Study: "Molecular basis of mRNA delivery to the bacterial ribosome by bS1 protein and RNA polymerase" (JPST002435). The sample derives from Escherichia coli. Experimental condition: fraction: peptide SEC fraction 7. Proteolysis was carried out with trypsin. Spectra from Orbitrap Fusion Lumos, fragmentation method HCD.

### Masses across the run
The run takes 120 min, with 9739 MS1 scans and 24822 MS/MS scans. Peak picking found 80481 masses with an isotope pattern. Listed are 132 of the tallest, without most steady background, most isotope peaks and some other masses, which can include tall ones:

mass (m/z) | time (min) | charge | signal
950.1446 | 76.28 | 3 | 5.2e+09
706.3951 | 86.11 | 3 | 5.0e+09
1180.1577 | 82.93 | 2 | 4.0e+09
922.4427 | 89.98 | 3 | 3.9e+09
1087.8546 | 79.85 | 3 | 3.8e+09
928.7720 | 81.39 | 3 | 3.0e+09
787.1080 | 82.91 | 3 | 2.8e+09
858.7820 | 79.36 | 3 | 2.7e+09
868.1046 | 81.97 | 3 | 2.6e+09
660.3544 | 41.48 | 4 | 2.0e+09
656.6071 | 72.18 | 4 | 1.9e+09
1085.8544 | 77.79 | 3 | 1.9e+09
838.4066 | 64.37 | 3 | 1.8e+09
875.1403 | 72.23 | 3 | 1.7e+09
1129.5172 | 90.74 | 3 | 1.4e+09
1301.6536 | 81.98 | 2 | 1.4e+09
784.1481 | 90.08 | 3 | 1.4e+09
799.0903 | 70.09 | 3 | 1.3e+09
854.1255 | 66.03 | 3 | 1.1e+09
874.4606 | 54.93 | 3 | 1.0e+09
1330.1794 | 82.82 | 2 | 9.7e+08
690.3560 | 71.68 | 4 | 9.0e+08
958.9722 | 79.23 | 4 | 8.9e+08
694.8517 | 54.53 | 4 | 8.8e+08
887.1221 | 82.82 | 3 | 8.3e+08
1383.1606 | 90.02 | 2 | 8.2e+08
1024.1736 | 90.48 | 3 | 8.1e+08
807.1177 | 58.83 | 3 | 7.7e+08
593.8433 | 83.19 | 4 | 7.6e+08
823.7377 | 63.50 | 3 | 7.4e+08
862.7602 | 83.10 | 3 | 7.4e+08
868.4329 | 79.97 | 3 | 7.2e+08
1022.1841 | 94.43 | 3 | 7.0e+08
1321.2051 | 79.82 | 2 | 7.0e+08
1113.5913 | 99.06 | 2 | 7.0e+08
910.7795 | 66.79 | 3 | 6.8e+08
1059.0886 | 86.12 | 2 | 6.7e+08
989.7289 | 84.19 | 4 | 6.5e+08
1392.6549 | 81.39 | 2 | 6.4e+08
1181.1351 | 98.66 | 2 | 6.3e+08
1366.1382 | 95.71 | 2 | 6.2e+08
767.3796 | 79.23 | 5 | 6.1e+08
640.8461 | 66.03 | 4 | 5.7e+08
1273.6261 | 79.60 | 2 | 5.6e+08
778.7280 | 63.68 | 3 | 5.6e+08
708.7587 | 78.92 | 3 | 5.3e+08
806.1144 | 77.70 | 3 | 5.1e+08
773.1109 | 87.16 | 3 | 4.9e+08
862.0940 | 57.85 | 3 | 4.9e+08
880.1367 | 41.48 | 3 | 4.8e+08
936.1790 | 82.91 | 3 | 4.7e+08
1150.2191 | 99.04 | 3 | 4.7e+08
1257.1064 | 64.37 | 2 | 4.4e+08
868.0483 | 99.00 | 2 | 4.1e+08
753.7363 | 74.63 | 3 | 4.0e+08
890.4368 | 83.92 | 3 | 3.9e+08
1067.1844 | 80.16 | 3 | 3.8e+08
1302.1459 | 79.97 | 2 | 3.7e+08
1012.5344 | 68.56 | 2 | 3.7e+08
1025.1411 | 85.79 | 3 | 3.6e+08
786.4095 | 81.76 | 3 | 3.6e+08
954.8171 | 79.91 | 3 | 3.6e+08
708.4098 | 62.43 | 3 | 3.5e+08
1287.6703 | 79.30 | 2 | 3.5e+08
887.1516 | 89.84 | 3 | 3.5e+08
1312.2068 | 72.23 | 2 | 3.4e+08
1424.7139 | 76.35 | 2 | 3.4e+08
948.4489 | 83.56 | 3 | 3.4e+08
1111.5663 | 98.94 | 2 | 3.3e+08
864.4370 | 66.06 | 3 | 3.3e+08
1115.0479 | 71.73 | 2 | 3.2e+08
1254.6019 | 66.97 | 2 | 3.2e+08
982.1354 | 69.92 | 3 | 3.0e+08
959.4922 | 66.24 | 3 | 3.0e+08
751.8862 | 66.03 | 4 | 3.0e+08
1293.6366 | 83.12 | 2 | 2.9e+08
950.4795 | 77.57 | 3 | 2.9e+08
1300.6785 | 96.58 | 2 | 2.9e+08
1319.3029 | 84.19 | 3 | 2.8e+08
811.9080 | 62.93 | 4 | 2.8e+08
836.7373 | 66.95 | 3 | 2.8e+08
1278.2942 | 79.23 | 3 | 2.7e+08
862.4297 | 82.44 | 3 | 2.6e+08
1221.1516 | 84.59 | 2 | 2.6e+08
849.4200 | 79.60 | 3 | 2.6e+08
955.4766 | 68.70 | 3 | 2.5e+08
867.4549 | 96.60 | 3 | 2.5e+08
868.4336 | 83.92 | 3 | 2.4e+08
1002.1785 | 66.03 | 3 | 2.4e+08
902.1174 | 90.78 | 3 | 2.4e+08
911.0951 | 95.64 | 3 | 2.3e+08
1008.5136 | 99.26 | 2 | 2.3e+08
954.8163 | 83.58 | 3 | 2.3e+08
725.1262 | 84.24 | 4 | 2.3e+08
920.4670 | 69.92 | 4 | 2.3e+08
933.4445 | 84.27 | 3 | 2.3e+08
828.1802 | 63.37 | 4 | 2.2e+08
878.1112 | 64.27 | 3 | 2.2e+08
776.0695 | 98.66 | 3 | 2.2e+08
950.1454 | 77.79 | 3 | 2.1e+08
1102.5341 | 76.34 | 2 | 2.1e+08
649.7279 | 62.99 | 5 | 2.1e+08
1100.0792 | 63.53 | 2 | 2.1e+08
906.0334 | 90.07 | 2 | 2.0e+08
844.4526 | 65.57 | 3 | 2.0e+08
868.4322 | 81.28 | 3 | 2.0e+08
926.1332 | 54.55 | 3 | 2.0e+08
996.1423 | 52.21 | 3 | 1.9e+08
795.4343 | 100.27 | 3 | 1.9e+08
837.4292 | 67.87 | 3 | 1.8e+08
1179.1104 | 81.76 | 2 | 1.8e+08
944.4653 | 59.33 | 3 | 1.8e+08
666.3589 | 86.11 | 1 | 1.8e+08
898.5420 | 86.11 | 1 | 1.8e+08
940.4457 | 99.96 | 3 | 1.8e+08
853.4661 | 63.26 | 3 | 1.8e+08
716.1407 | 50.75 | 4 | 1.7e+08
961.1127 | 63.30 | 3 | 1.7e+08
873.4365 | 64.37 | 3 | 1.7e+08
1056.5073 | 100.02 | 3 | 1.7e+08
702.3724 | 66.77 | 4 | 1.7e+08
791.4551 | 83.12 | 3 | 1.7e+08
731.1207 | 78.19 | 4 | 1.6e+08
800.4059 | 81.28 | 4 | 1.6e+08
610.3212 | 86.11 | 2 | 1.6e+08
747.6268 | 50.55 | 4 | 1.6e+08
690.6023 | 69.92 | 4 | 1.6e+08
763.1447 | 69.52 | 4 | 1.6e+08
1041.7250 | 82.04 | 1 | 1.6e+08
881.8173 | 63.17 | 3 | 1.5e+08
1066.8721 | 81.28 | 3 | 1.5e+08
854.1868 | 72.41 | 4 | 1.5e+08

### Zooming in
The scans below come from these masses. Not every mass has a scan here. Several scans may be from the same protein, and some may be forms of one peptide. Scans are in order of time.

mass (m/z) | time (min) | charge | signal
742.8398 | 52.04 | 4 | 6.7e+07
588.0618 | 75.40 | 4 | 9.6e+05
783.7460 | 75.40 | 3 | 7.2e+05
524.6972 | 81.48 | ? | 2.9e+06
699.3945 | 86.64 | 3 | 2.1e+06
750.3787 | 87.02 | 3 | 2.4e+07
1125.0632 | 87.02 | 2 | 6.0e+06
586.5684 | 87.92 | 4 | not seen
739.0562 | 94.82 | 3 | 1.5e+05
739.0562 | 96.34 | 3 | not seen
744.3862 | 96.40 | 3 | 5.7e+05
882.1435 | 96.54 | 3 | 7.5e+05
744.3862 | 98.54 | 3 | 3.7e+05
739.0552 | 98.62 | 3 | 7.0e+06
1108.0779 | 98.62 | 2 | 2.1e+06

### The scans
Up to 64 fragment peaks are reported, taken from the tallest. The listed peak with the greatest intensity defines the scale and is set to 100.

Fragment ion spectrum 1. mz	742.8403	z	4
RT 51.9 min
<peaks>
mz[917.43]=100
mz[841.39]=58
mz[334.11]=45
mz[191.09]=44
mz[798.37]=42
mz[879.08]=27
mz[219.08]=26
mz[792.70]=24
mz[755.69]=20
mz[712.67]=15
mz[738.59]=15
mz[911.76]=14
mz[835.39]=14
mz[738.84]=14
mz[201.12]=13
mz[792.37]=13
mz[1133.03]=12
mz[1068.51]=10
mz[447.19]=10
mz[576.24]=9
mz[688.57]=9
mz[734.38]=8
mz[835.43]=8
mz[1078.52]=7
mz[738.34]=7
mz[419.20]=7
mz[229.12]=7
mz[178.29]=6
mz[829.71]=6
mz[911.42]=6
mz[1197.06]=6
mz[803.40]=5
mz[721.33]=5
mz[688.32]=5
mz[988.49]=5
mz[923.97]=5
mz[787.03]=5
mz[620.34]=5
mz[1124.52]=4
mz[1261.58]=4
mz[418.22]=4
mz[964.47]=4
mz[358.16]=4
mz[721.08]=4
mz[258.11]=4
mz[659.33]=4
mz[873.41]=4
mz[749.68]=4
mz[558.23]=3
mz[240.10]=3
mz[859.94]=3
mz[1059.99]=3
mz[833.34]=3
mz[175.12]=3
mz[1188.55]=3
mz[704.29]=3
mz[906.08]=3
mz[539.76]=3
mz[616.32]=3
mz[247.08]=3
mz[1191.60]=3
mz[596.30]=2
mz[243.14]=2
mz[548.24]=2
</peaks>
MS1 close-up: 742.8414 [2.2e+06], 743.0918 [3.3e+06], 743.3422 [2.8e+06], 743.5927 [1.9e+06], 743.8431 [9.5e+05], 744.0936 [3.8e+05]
Peak assignments: y1 +R (175.12); y5 (620.34); y6 +N (734.38); y7 +T (835.43); y7^2 (418.22); y8 +E (964.47); y9 +N (1078.52); y9^2 (539.76); y10 +L (1191.60); y10^2 (596.30); y13^2 +REE (803.40); y14^2 +L (859.94); y15^2 +Q (923.97); y15^3 (616.32); y16^2 +E (988.49); y16^3 (659.33); y17^2 +C[Carbamidomethyl] (1068.51); y17^3 (712.67); y18^2 +E (1133.03); y18^3 (755.69); y19^2 +Q (1197.06); y19^3 (798.37); y20^2 +E (1261.58); y20^3 (841.39); y21^3 +L (879.08); y22^3 +D (917.43); y22^4 (688.32); y23^4 +M (721.08); b2 +SM (219.08); b3 +D (334.11); b4 +L (447.19); b5 +E (576.24); b6 +Q (704.29); b7 +E (833.34); y17-NH3^2 (1059.99); y18-NH3^2 (1124.52); y19-NH3^2 (1188.55); b5-H2O (558.23); a2 (191.09); a4 (419.20); a5 (548.24); precursor-H2O^4 (738.34); precursor-NH3^4 (738.59); DL-CO internal (201.12); DL internal (229.12); EQ-H2O internal (240.10); LE internal (243.14); MD internal (247.08); EQ internal (258.11); DLE internal (358.16); y22^4 iso1 (688.57); y23^4 iso1 (721.33); precursor-NH3^4 iso1 (738.84)
Proposed sequence: SMDLEQEC[Carbamidomethyl]EQLREELNETNSETKR
Confidence: high, 99%
Source protein: DNA-directed RNA polymerase subunit beta' (rpoC, P0A8T8)

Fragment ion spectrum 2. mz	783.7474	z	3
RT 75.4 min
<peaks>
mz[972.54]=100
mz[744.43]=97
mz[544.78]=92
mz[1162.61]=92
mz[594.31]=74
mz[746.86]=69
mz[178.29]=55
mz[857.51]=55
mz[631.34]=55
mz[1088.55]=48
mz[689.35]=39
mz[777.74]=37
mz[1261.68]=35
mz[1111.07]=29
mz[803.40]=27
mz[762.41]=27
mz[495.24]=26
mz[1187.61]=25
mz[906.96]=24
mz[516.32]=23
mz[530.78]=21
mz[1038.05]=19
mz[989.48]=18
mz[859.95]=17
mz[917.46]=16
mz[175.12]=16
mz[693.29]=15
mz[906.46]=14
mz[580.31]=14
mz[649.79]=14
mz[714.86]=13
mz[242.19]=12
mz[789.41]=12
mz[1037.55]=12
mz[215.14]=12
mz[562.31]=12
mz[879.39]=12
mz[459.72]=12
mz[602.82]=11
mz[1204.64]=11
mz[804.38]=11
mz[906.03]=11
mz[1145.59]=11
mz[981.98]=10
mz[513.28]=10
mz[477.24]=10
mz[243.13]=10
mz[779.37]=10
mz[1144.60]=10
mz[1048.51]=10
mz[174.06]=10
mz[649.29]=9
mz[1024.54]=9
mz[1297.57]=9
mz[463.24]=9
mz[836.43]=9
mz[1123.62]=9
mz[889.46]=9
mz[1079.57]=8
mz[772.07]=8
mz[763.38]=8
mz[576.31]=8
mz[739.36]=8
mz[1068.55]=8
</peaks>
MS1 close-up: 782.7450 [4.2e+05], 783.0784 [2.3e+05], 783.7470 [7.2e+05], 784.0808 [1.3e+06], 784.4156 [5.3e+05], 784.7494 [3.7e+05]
Peak assignments: y1 +R (175.12); y4 +EVI (516.32); y5 +D (631.34); y6 +L (744.43); y7 +I (857.51); y8 +D (972.54); y9 +W[Trp->Kynurenin] (1162.61); y10 +V (1261.68); y17^2 (1037.55); y18^2 +M[Oxidation] (1111.07); b7^2 (459.72); b8 +A (989.48); b8^2 (495.24); b9 +V (1088.55); b9^2 (544.78); b10 +V (1187.61); b10^2 (594.31); b11^2 +W[Trp->Kynurenin] (689.35); b12^2 +D (746.86); b13^2 +I (803.40); b14^2 +L (859.95); b15^2 +D (917.46); b16^2 +E (981.98); y9-H2O (1144.60); y9-NH3 (1145.59); y14-H2O^2 (836.43); b9-CH4SO (1024.54); b10-CH4SO (1123.62); precursor-CH4SO^3 (762.41); precursor-H2O^3 (777.74); y17^2 iso1 (1038.05)
Proposed sequence: KM[Oxidation]VEREEAVVW[Trp->Kynurenin]DILDEVIR
Confidence: fairly high, 90%
Source protein: DNA-directed RNA polymerase subunit beta' (rpoC, P0A8T8)

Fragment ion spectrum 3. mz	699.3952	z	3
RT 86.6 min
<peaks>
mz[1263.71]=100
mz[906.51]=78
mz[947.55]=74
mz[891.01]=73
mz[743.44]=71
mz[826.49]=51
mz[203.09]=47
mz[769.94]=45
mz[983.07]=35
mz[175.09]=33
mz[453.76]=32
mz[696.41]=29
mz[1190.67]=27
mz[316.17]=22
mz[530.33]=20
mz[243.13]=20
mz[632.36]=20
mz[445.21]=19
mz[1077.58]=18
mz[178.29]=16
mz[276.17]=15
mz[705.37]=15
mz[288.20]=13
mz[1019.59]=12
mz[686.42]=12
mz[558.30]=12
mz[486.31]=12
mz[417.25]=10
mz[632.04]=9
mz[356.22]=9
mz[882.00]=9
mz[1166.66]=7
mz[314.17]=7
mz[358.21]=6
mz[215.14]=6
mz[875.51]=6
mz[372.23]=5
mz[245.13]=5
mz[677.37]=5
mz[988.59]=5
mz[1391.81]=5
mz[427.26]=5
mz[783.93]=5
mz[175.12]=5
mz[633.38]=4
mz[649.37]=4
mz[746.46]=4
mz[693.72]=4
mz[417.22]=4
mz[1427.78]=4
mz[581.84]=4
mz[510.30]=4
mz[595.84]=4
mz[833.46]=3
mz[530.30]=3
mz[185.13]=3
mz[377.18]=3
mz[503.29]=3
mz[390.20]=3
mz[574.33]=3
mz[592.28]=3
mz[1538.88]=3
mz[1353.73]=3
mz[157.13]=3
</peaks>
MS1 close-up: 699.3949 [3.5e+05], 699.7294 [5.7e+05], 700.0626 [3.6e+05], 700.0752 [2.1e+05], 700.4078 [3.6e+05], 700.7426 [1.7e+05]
Peak assignments: y1 +R (175.12); y2 +L (288.20); y3 +E (417.25); y4 +L (530.33); y5 +K[Formyl] (686.42); y6 +G (743.44); y6^2 (372.23); y7 +Y (906.51); y7^2 (453.76); y8 +I (1019.59); y8^2 (510.30); y9 +F (1166.66); y10 +P (1263.71); y10^2 (632.36); y11 +K (1391.81); y11^2 (696.41); y12 +F (1538.88); y12^2 (769.94); y13^2 +L (826.49); y14^2 +E (891.01); y15^2 +L (947.55); y15^3 (632.04); y16^2 +A (983.07); b2 +MA (203.09); b3 +L (316.17); b4 +E (445.21); b5 +L (558.30); b6 +F (705.37); b7 +K (833.46); b9 +PF (1077.58); b10 +I (1190.67); b10^2 (595.84); b11 +Y (1353.73); b11^2 (677.37); b13^2 +GK[Formyl] (783.93); y14-H2O^2 (882.00); a2 (175.09); a4 (417.22); a5 (530.30); precursor-NH3^3 (693.72); AL-CO internal (157.13); AL internal (185.13); LE-CO internal (215.14); LE internal (243.13); PF internal (245.13); FK internal (276.17); ALE internal (314.17); LEL internal (356.22); PFI internal (358.21); YGK[Formyl] internal (377.18); ELF internal (390.20); ALEL internal (427.26); LFKP internal (486.31); LELF internal (503.29)
Proposed sequence: MALELFKPFIYGK[Formyl]LELR
Confidence: fairly high, 90%
Source protein: DNA-directed RNA polymerase subunit beta' (rpoC, P0A8T8)

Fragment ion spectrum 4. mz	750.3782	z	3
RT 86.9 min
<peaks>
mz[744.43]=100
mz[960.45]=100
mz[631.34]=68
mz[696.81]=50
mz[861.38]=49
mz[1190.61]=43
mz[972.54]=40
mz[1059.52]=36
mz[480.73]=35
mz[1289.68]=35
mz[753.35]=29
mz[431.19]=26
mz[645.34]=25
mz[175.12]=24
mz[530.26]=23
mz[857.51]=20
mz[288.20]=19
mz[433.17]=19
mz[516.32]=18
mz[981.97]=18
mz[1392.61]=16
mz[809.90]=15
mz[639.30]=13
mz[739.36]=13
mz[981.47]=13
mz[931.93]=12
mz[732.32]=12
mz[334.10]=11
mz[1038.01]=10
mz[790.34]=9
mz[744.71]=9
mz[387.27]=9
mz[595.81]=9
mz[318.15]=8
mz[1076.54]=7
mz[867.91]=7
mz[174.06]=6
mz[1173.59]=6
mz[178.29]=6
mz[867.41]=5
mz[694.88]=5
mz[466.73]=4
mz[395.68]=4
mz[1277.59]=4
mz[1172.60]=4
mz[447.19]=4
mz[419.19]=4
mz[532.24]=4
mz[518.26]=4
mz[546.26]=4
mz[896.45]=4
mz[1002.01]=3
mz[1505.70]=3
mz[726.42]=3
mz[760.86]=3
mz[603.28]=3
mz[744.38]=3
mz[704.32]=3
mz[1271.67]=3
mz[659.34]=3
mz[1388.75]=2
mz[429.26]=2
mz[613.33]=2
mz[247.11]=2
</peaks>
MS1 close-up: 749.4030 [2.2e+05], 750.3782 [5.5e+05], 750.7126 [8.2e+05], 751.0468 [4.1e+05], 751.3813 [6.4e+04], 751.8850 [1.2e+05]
Compared with scan 2, this peptide measures about 100.11 Da lighter. Shared peaks include scan 2's y1, y4, y5, y6, y7 and y8. Shifted by that mass, divided by the ion's charge: scan 2's b11^2 to 639.30 (b10^2 here), b12^2 to 696.81 (b11^2 here), b13^2 to 753.35 (b12^2 here), b14^2 to 809.90 (b13^2 here), b15^2 to 867.41 (b14^2 here).
Peak assignments: y1 +R (175.12); y2 +I (288.20); y3 +V (387.27); y4 +E (516.32); y5 +D (631.34); y6 +L (744.43); y7 +I (857.51); y7^2 (429.26); y8 +D (972.54); y9 +W[Dioxidation] (1190.61); y9^2 (595.81); y10 +V (1289.68); y10^2 (645.34); y11 +V (1388.75); y11^2 (694.88); y16^2 (1002.01); b2 +M[Oxidation]V (247.11); b6 (790.34); b6^2 (395.68); b7 +A (861.38); b7^2 (431.19); b8 +V (960.45); b8^2 (480.73); b9 +V (1059.52); b9^2 (530.26); b10 +W[Dioxidation] (1277.59); b10^2 (639.30); b11 +D (1392.61); b11^2 (696.81); b12 +I (1505.70); b12^2 (753.35); b13^2 +L (809.90); b14^2 +D (867.41); b15^2 +E (931.93); b16^2 +V (981.47); b17^2 +I (1038.01); y5-H2O (613.33); y6-H2O (726.42); y9-H2O (1172.60); y9-NH3 (1173.59); y10-H2O (1271.67); b8-CH4SO (896.45); precursor-H2O^3 (744.38); precursor-NH3^3 (744.71); VW[Dioxidation] internal (318.15); W[Dioxidation]D internal (334.10); VW[Dioxidation]D internal (433.17); W[Dioxidation]DI internal (447.19); VVW[Dioxidation]D internal (532.24); VW[Dioxidation]DI internal (546.26); b14^2 iso1 (867.91); b16^2 iso1 (981.97)
Proposed sequence: M[Oxidation]VEREEAVVW[Dioxidation]DILDEVIR
Confidence: fairly high, 90%
Source protein: DNA-directed RNA polymerase subunit beta' (rpoC, P0A8T8)

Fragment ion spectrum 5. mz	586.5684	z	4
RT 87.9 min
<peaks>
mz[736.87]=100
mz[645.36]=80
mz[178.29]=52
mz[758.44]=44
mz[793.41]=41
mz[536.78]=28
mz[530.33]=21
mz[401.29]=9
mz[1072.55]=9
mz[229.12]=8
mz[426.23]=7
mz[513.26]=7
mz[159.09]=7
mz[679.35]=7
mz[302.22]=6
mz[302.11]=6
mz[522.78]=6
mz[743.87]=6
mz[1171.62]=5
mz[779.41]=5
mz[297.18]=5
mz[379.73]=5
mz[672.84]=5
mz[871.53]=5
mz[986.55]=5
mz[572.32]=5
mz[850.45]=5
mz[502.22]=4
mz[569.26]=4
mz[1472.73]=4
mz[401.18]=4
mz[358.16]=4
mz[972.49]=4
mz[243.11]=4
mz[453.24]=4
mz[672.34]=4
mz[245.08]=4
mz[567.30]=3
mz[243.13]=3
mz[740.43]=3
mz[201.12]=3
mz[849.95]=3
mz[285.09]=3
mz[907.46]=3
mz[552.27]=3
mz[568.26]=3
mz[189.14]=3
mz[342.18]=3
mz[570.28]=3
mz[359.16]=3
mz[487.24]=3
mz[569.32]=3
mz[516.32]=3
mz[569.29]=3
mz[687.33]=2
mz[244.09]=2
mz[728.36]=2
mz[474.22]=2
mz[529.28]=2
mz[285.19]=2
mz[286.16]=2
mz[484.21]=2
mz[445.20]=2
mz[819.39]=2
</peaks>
Peak assignments: y1 +R[Methyl] (189.14); y2 +I (302.22); y3 +V (401.29); y4 +E (530.33); y5 +D (645.36); y6 +L (758.44); y6^2 (379.73); y7 +I (871.53); y8 +D (986.55); y14^2 (850.45); b8^2 (487.24); b9 +V (1072.55); b9^2 (536.78); b10 +V (1171.62); b11^2 +W (679.35); b11^3 (453.24); b12 +D (1472.73); b12^2 (736.87); b13^2 +I (793.41); b13^3 (529.28); b14^2 +L (849.95); b15^2 +D (907.46); y2-NH3 (285.19); y6-H2O (740.43); b12-NH3^2 (728.36); VE-CO internal (201.12); VE internal (229.12); DE internal (245.08); VW internal (286.16); WD internal (302.11); LDE internal (358.16); VWD internal (401.18); immonium W (159.09)
Proposed sequence: KMVEREEAVVWDILDEVIR[Methyl]
Confidence: fairly high, 90%
Source protein: DNA-directed RNA polymerase subunit beta' (rpoC, P0A8T8)

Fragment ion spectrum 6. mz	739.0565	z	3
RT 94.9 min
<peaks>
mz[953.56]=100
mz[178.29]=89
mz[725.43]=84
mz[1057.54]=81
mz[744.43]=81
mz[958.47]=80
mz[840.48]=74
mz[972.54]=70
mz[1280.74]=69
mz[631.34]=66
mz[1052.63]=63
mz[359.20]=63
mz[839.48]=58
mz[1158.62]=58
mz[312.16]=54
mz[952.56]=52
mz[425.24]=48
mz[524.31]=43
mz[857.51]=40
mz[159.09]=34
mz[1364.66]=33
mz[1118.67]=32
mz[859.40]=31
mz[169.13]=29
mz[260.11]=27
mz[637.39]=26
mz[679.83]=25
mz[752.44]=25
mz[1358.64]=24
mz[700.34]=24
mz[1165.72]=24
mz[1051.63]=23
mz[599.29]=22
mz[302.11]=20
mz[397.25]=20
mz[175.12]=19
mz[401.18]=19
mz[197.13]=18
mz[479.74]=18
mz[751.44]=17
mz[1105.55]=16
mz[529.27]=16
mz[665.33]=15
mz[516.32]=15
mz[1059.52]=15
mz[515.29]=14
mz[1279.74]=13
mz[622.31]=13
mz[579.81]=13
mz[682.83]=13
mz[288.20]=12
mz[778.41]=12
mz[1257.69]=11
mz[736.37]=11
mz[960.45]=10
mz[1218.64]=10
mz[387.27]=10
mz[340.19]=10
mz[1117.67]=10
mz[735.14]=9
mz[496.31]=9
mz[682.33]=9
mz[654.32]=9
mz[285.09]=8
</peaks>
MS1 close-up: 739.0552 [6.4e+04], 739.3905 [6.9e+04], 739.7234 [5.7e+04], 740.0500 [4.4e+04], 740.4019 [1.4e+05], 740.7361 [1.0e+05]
Peak assignments: y1 +R (175.12); y2 +I (288.20); y3 +V (387.27); y4 +E (516.32); y5 +D (631.34); y6 +L (744.43); y7 +I (857.51); y8 +D (972.54); y9 +W (1158.62); y9^2 (579.81); y10 +V (1257.69); b7 (859.40); b8 +V (958.47); b8^2 (479.74); b9 +V (1057.54); b9^2 (529.27); b10^2 +W (622.31); b11 +D (1358.64); b11^2 (679.83); b12^2 +I (736.37); y7-NH3 (840.48); VWD internal (401.18); immonium W (159.09)
Proposed sequence: MVEREE[Methyl]AVVWDILDEVIR
Confidence: very low, 25%
Next best: MVE[Methyl]REEAVVWDILDEVIR (very low, 25%); MVERE[Methyl]EAVVWDILDEVIR (very low, 25%); MVER[Methyl]EEAVVWDILDEVIR (very low, 15%)
Source protein: DNA-directed RNA polymerase subunit beta' (rpoC, P0A8T8)

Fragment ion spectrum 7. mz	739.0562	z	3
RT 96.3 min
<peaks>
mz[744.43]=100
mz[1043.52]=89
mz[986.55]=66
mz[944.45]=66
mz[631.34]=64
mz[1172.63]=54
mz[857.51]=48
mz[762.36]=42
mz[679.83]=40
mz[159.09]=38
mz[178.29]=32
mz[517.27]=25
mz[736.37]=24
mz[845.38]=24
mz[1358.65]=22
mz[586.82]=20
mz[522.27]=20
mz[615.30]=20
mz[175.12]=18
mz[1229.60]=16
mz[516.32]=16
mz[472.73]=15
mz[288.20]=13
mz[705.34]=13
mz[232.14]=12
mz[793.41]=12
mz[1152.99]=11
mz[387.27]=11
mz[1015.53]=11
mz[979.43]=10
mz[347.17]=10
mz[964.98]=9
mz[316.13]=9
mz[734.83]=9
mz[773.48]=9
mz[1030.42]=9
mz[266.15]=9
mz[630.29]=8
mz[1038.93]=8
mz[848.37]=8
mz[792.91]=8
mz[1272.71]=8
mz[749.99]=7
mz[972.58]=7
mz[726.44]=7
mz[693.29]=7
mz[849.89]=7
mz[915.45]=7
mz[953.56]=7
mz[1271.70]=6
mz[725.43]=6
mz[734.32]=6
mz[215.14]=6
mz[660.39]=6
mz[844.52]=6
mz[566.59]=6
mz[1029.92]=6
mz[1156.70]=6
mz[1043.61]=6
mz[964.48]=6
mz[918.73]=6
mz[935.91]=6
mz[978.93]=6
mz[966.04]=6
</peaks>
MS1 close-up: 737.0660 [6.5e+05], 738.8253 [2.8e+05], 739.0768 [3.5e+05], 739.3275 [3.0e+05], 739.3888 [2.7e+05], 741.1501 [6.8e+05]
Peak assignments: no assignments
Proposed sequence: unassigned

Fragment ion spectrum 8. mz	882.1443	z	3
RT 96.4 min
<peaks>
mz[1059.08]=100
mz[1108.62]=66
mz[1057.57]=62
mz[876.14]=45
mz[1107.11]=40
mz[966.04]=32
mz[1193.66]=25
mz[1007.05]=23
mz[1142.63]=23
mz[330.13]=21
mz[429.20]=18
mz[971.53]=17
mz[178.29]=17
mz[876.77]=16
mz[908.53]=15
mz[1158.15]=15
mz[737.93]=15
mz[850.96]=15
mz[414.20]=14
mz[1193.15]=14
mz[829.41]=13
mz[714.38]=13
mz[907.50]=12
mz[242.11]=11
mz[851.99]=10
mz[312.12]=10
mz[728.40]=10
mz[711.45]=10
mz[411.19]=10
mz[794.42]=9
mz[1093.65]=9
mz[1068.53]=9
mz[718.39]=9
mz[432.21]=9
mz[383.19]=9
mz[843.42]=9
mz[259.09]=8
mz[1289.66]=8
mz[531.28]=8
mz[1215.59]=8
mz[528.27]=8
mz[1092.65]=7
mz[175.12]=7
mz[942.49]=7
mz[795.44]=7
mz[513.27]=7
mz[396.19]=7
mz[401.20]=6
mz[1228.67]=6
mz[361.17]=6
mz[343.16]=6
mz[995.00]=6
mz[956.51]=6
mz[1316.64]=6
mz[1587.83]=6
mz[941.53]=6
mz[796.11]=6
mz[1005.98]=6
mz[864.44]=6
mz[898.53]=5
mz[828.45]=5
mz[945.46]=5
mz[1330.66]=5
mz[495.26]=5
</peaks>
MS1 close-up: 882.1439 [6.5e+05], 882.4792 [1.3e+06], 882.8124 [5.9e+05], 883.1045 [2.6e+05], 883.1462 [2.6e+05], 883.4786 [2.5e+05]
Peak assignments: y1 +R (175.12); y6 (711.45); y12^2 (737.93); y13^2 +D (795.44); y14^2 +L (851.99); y15^2 +I (908.53); y16^2 +D (966.04); y17^2 +W (1059.08); y18^2 +V (1108.62); y19^2 +V (1158.15); y20^2 +A (1193.66); y20^3 (796.11); b2 +EE (259.09); b3 +A (330.13); b4 +V (429.20); b5 +V (528.27); b3-H2O (312.12); b4-H2O (411.19); a4 (401.20); precursor-H2O^3 (876.14)
Proposed sequence: EEAVVWDILDEVIREHPVLLNR
Confidence: high, 99%
Source protein: DNA-directed RNA polymerase subunit beta' (rpoC, P0A8T8)

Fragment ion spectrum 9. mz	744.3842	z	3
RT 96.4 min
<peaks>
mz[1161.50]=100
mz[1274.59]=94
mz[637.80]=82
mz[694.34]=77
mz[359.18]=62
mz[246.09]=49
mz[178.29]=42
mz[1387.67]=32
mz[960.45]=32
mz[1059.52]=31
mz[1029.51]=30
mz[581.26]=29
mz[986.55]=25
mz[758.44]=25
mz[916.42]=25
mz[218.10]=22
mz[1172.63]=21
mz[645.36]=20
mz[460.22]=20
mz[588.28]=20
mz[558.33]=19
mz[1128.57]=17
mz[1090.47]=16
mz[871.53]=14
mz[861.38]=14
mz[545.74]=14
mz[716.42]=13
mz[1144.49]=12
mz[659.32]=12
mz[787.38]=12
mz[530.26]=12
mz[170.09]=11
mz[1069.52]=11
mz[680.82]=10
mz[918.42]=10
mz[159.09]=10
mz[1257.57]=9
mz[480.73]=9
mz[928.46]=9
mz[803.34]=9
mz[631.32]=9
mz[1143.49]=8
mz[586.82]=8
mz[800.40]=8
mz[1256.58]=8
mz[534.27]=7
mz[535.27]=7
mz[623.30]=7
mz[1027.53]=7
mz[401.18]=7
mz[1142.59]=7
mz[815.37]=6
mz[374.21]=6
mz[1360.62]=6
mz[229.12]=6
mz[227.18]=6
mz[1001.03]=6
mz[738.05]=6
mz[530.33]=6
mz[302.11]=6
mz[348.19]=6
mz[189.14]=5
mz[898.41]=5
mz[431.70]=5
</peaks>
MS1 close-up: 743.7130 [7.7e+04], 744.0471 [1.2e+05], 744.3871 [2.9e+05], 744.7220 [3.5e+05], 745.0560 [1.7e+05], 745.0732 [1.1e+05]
Peak assignments: y1 +R[Methyl] (189.14); y4 +EVI (530.33); y5 +D (645.36); y6 +L (758.44); y7 +I (871.53); y8 +D (986.55); y9 +W (1172.63); y9^2 (586.82); b7 (861.38); b8 +V (960.45); b8^2 (480.73); b9 +V (1059.52); b9^2 (530.26); b10^2 +W (623.30); b11 +D (1360.62); b11^2 (680.82); VWD internal (401.18); immonium W (159.09)
Proposed sequence: M[Oxidation]VEREEAVVWDILDEVIR[Methyl]
Confidence: low, 45%
Next best: M[Oxidation]VEREEAVVWDILDE[Methyl]VIR (low, 40%)
Source protein: DNA-directed RNA polymerase subunit beta' (rpoC, P0A8T8)

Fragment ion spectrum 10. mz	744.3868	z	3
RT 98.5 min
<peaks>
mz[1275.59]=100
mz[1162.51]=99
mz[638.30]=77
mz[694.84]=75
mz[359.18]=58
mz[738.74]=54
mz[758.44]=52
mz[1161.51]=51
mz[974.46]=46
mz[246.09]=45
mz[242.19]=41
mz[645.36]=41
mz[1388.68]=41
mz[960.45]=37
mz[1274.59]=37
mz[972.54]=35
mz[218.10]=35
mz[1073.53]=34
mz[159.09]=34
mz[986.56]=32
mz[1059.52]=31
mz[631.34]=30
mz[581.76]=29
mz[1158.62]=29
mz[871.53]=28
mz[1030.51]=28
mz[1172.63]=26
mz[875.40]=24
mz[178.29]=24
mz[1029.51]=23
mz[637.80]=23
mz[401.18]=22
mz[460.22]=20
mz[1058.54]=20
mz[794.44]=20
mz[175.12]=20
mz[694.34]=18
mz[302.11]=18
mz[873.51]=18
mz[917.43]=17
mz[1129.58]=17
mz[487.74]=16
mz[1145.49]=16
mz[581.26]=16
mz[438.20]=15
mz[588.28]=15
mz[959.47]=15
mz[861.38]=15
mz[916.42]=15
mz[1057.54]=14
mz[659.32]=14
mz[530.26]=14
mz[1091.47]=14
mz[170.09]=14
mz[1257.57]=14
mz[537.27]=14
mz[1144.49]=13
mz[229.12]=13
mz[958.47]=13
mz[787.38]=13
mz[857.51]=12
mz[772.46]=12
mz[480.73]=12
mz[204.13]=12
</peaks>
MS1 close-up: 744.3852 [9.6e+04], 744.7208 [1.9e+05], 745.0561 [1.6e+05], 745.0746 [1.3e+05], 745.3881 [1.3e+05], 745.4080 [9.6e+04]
Peak assignments: y1 +R (175.12); y5 (645.36); y6 +L (758.44); y7 +I (871.53); y8 +D (986.56); y9 +W (1172.63); b7 (861.38); b8 +V (960.45); b8^2 (480.73); b9 +V (1059.52); b9^2 (530.26); immonium W (159.09)
Proposed sequence: M[Oxidation]VEREEAVVWDILDE[Methyl]VIR
Confidence: very low, 20%
Next best: M[Oxidation]VEREEAVVWDILD[Methyl]EVIR (very low, 10%)
Source protein: DNA-directed RNA polymerase subunit beta' (rpoC, P0A8T8), if the peptide is right

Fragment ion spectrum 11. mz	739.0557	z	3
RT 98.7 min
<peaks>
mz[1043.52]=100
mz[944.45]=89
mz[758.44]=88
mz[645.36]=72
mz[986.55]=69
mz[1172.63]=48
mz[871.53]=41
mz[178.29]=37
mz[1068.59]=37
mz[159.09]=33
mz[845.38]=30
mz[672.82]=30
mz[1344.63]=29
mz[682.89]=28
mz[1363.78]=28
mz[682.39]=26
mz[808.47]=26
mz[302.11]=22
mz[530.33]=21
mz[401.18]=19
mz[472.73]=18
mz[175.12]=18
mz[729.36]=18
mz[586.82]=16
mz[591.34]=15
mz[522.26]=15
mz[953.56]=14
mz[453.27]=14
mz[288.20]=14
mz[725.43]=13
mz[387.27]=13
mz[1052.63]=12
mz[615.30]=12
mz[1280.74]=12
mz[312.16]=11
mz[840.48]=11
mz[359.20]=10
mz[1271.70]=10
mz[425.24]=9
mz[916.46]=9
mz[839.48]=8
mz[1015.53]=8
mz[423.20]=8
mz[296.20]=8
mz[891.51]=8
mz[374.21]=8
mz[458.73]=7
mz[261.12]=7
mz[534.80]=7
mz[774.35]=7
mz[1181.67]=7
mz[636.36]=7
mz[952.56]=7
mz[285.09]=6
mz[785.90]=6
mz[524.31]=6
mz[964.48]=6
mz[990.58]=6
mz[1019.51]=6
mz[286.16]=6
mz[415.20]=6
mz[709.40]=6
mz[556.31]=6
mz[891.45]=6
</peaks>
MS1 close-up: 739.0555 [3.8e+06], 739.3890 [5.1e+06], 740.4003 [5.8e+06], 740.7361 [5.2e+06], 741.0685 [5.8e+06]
Against scan 5, the neutral mass is about 128.10 Da lighter. Recurring here: that scan's y4, y5, y6, y7 and y8. Moved by the same mass, divided by the ion's charge: that scan's b8^2 to 423.20 (b7^2 here), b9 to 944.45 (b8 here), b9^2 to 472.73 (b8^2 here), b10 to 1043.52 (b9 here), b11^2 to 615.30 (b10^2 here).
Peak assignments: y1 +R (175.12); y2 +I (288.20); y3 +V (387.27); y4 +E[Methyl] (530.33); y5 +D (645.36); y6 +L (758.44); y7 +I (871.53); y8 +D (986.55); y9 +W (1172.63); y9^2 (586.82); y10 +V (1271.70); y10^2 (636.36); b6 (774.35); b7 +A (845.38); b7^2 (423.20); b8 +V (944.45); b8^2 (472.73); b9 +V (1043.52); b9^2 (522.26); b10^2 +W (615.30); b11 +D (1344.63); b11^2 (672.82); b12^2 +I (729.36); b13^2 +L (785.90); b16^2 +DE[Methyl]V (964.48); a8 (916.46); a9 (1015.53); VW internal (286.16); WD internal (302.11); VWD internal (401.18); ERE internal (415.20); immonium W (159.09)
Proposed sequence: MVEREEAVVWDILDE[Methyl]VIR
Confidence: fairly high, 90%
Source protein: DNA-directed RNA polymerase subunit beta' (rpoC, P0A8T8)

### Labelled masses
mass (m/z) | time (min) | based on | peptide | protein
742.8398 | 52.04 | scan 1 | SMDLEQEC[Carbamidomethyl]EQLREELNETNSETKR | rpoC
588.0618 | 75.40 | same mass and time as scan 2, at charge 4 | KM[Oxidation]VEREEAVVW[Trp->Kynurenin]DILDEVIR | rpoC
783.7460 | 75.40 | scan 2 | KM[Oxidation]VEREEAVVW[Trp->Kynurenin]DILDEVIR | rpoC
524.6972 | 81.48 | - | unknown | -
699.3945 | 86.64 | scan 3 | MALELFKPFIYGK[Formyl]LELR | rpoC
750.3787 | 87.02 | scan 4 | M[Oxidation]VEREEAVVW[Dioxidation]DILDEVIR | rpoC
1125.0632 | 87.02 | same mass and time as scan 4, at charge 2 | M[Oxidation]VEREEAVVW[Dioxidation]DILDEVIR | rpoC
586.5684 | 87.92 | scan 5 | KMVEREEAVVWDILDEVIR[Methyl] | rpoC
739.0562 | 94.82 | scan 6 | MVEREE[Methyl]AVVWDILDEVIR (site uncertain) | rpoC
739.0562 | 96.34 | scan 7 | unknown | -
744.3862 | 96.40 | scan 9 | M[Oxidation]VEREEAVVWDILDEVIR[Methyl] (site uncertain) | rpoC
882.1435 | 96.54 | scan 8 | EEAVVWDILDEVIREHPVLLNR | rpoC
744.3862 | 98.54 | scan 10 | M[Oxidation]VEREEAVVWDILDE[Methyl]VIR (only a guess) | rpoC, if the peptide is right
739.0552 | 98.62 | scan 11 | MVEREEAVVWDILDE[Methyl]VIR | rpoC
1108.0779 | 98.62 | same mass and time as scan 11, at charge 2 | MVEREEAVVWDILDE[Methyl]VIR | rpoC

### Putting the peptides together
- Scans 1, 2, 3, 4, 5, 6, 8, 9 and 11: 5 peptides of DNA-directed RNA polymerase subunit beta' (rpoC, P0A8T8). These scans cover residues 191-214, 372-388 and 399-425 of its 1407 residues. Scan 10 may belong here too.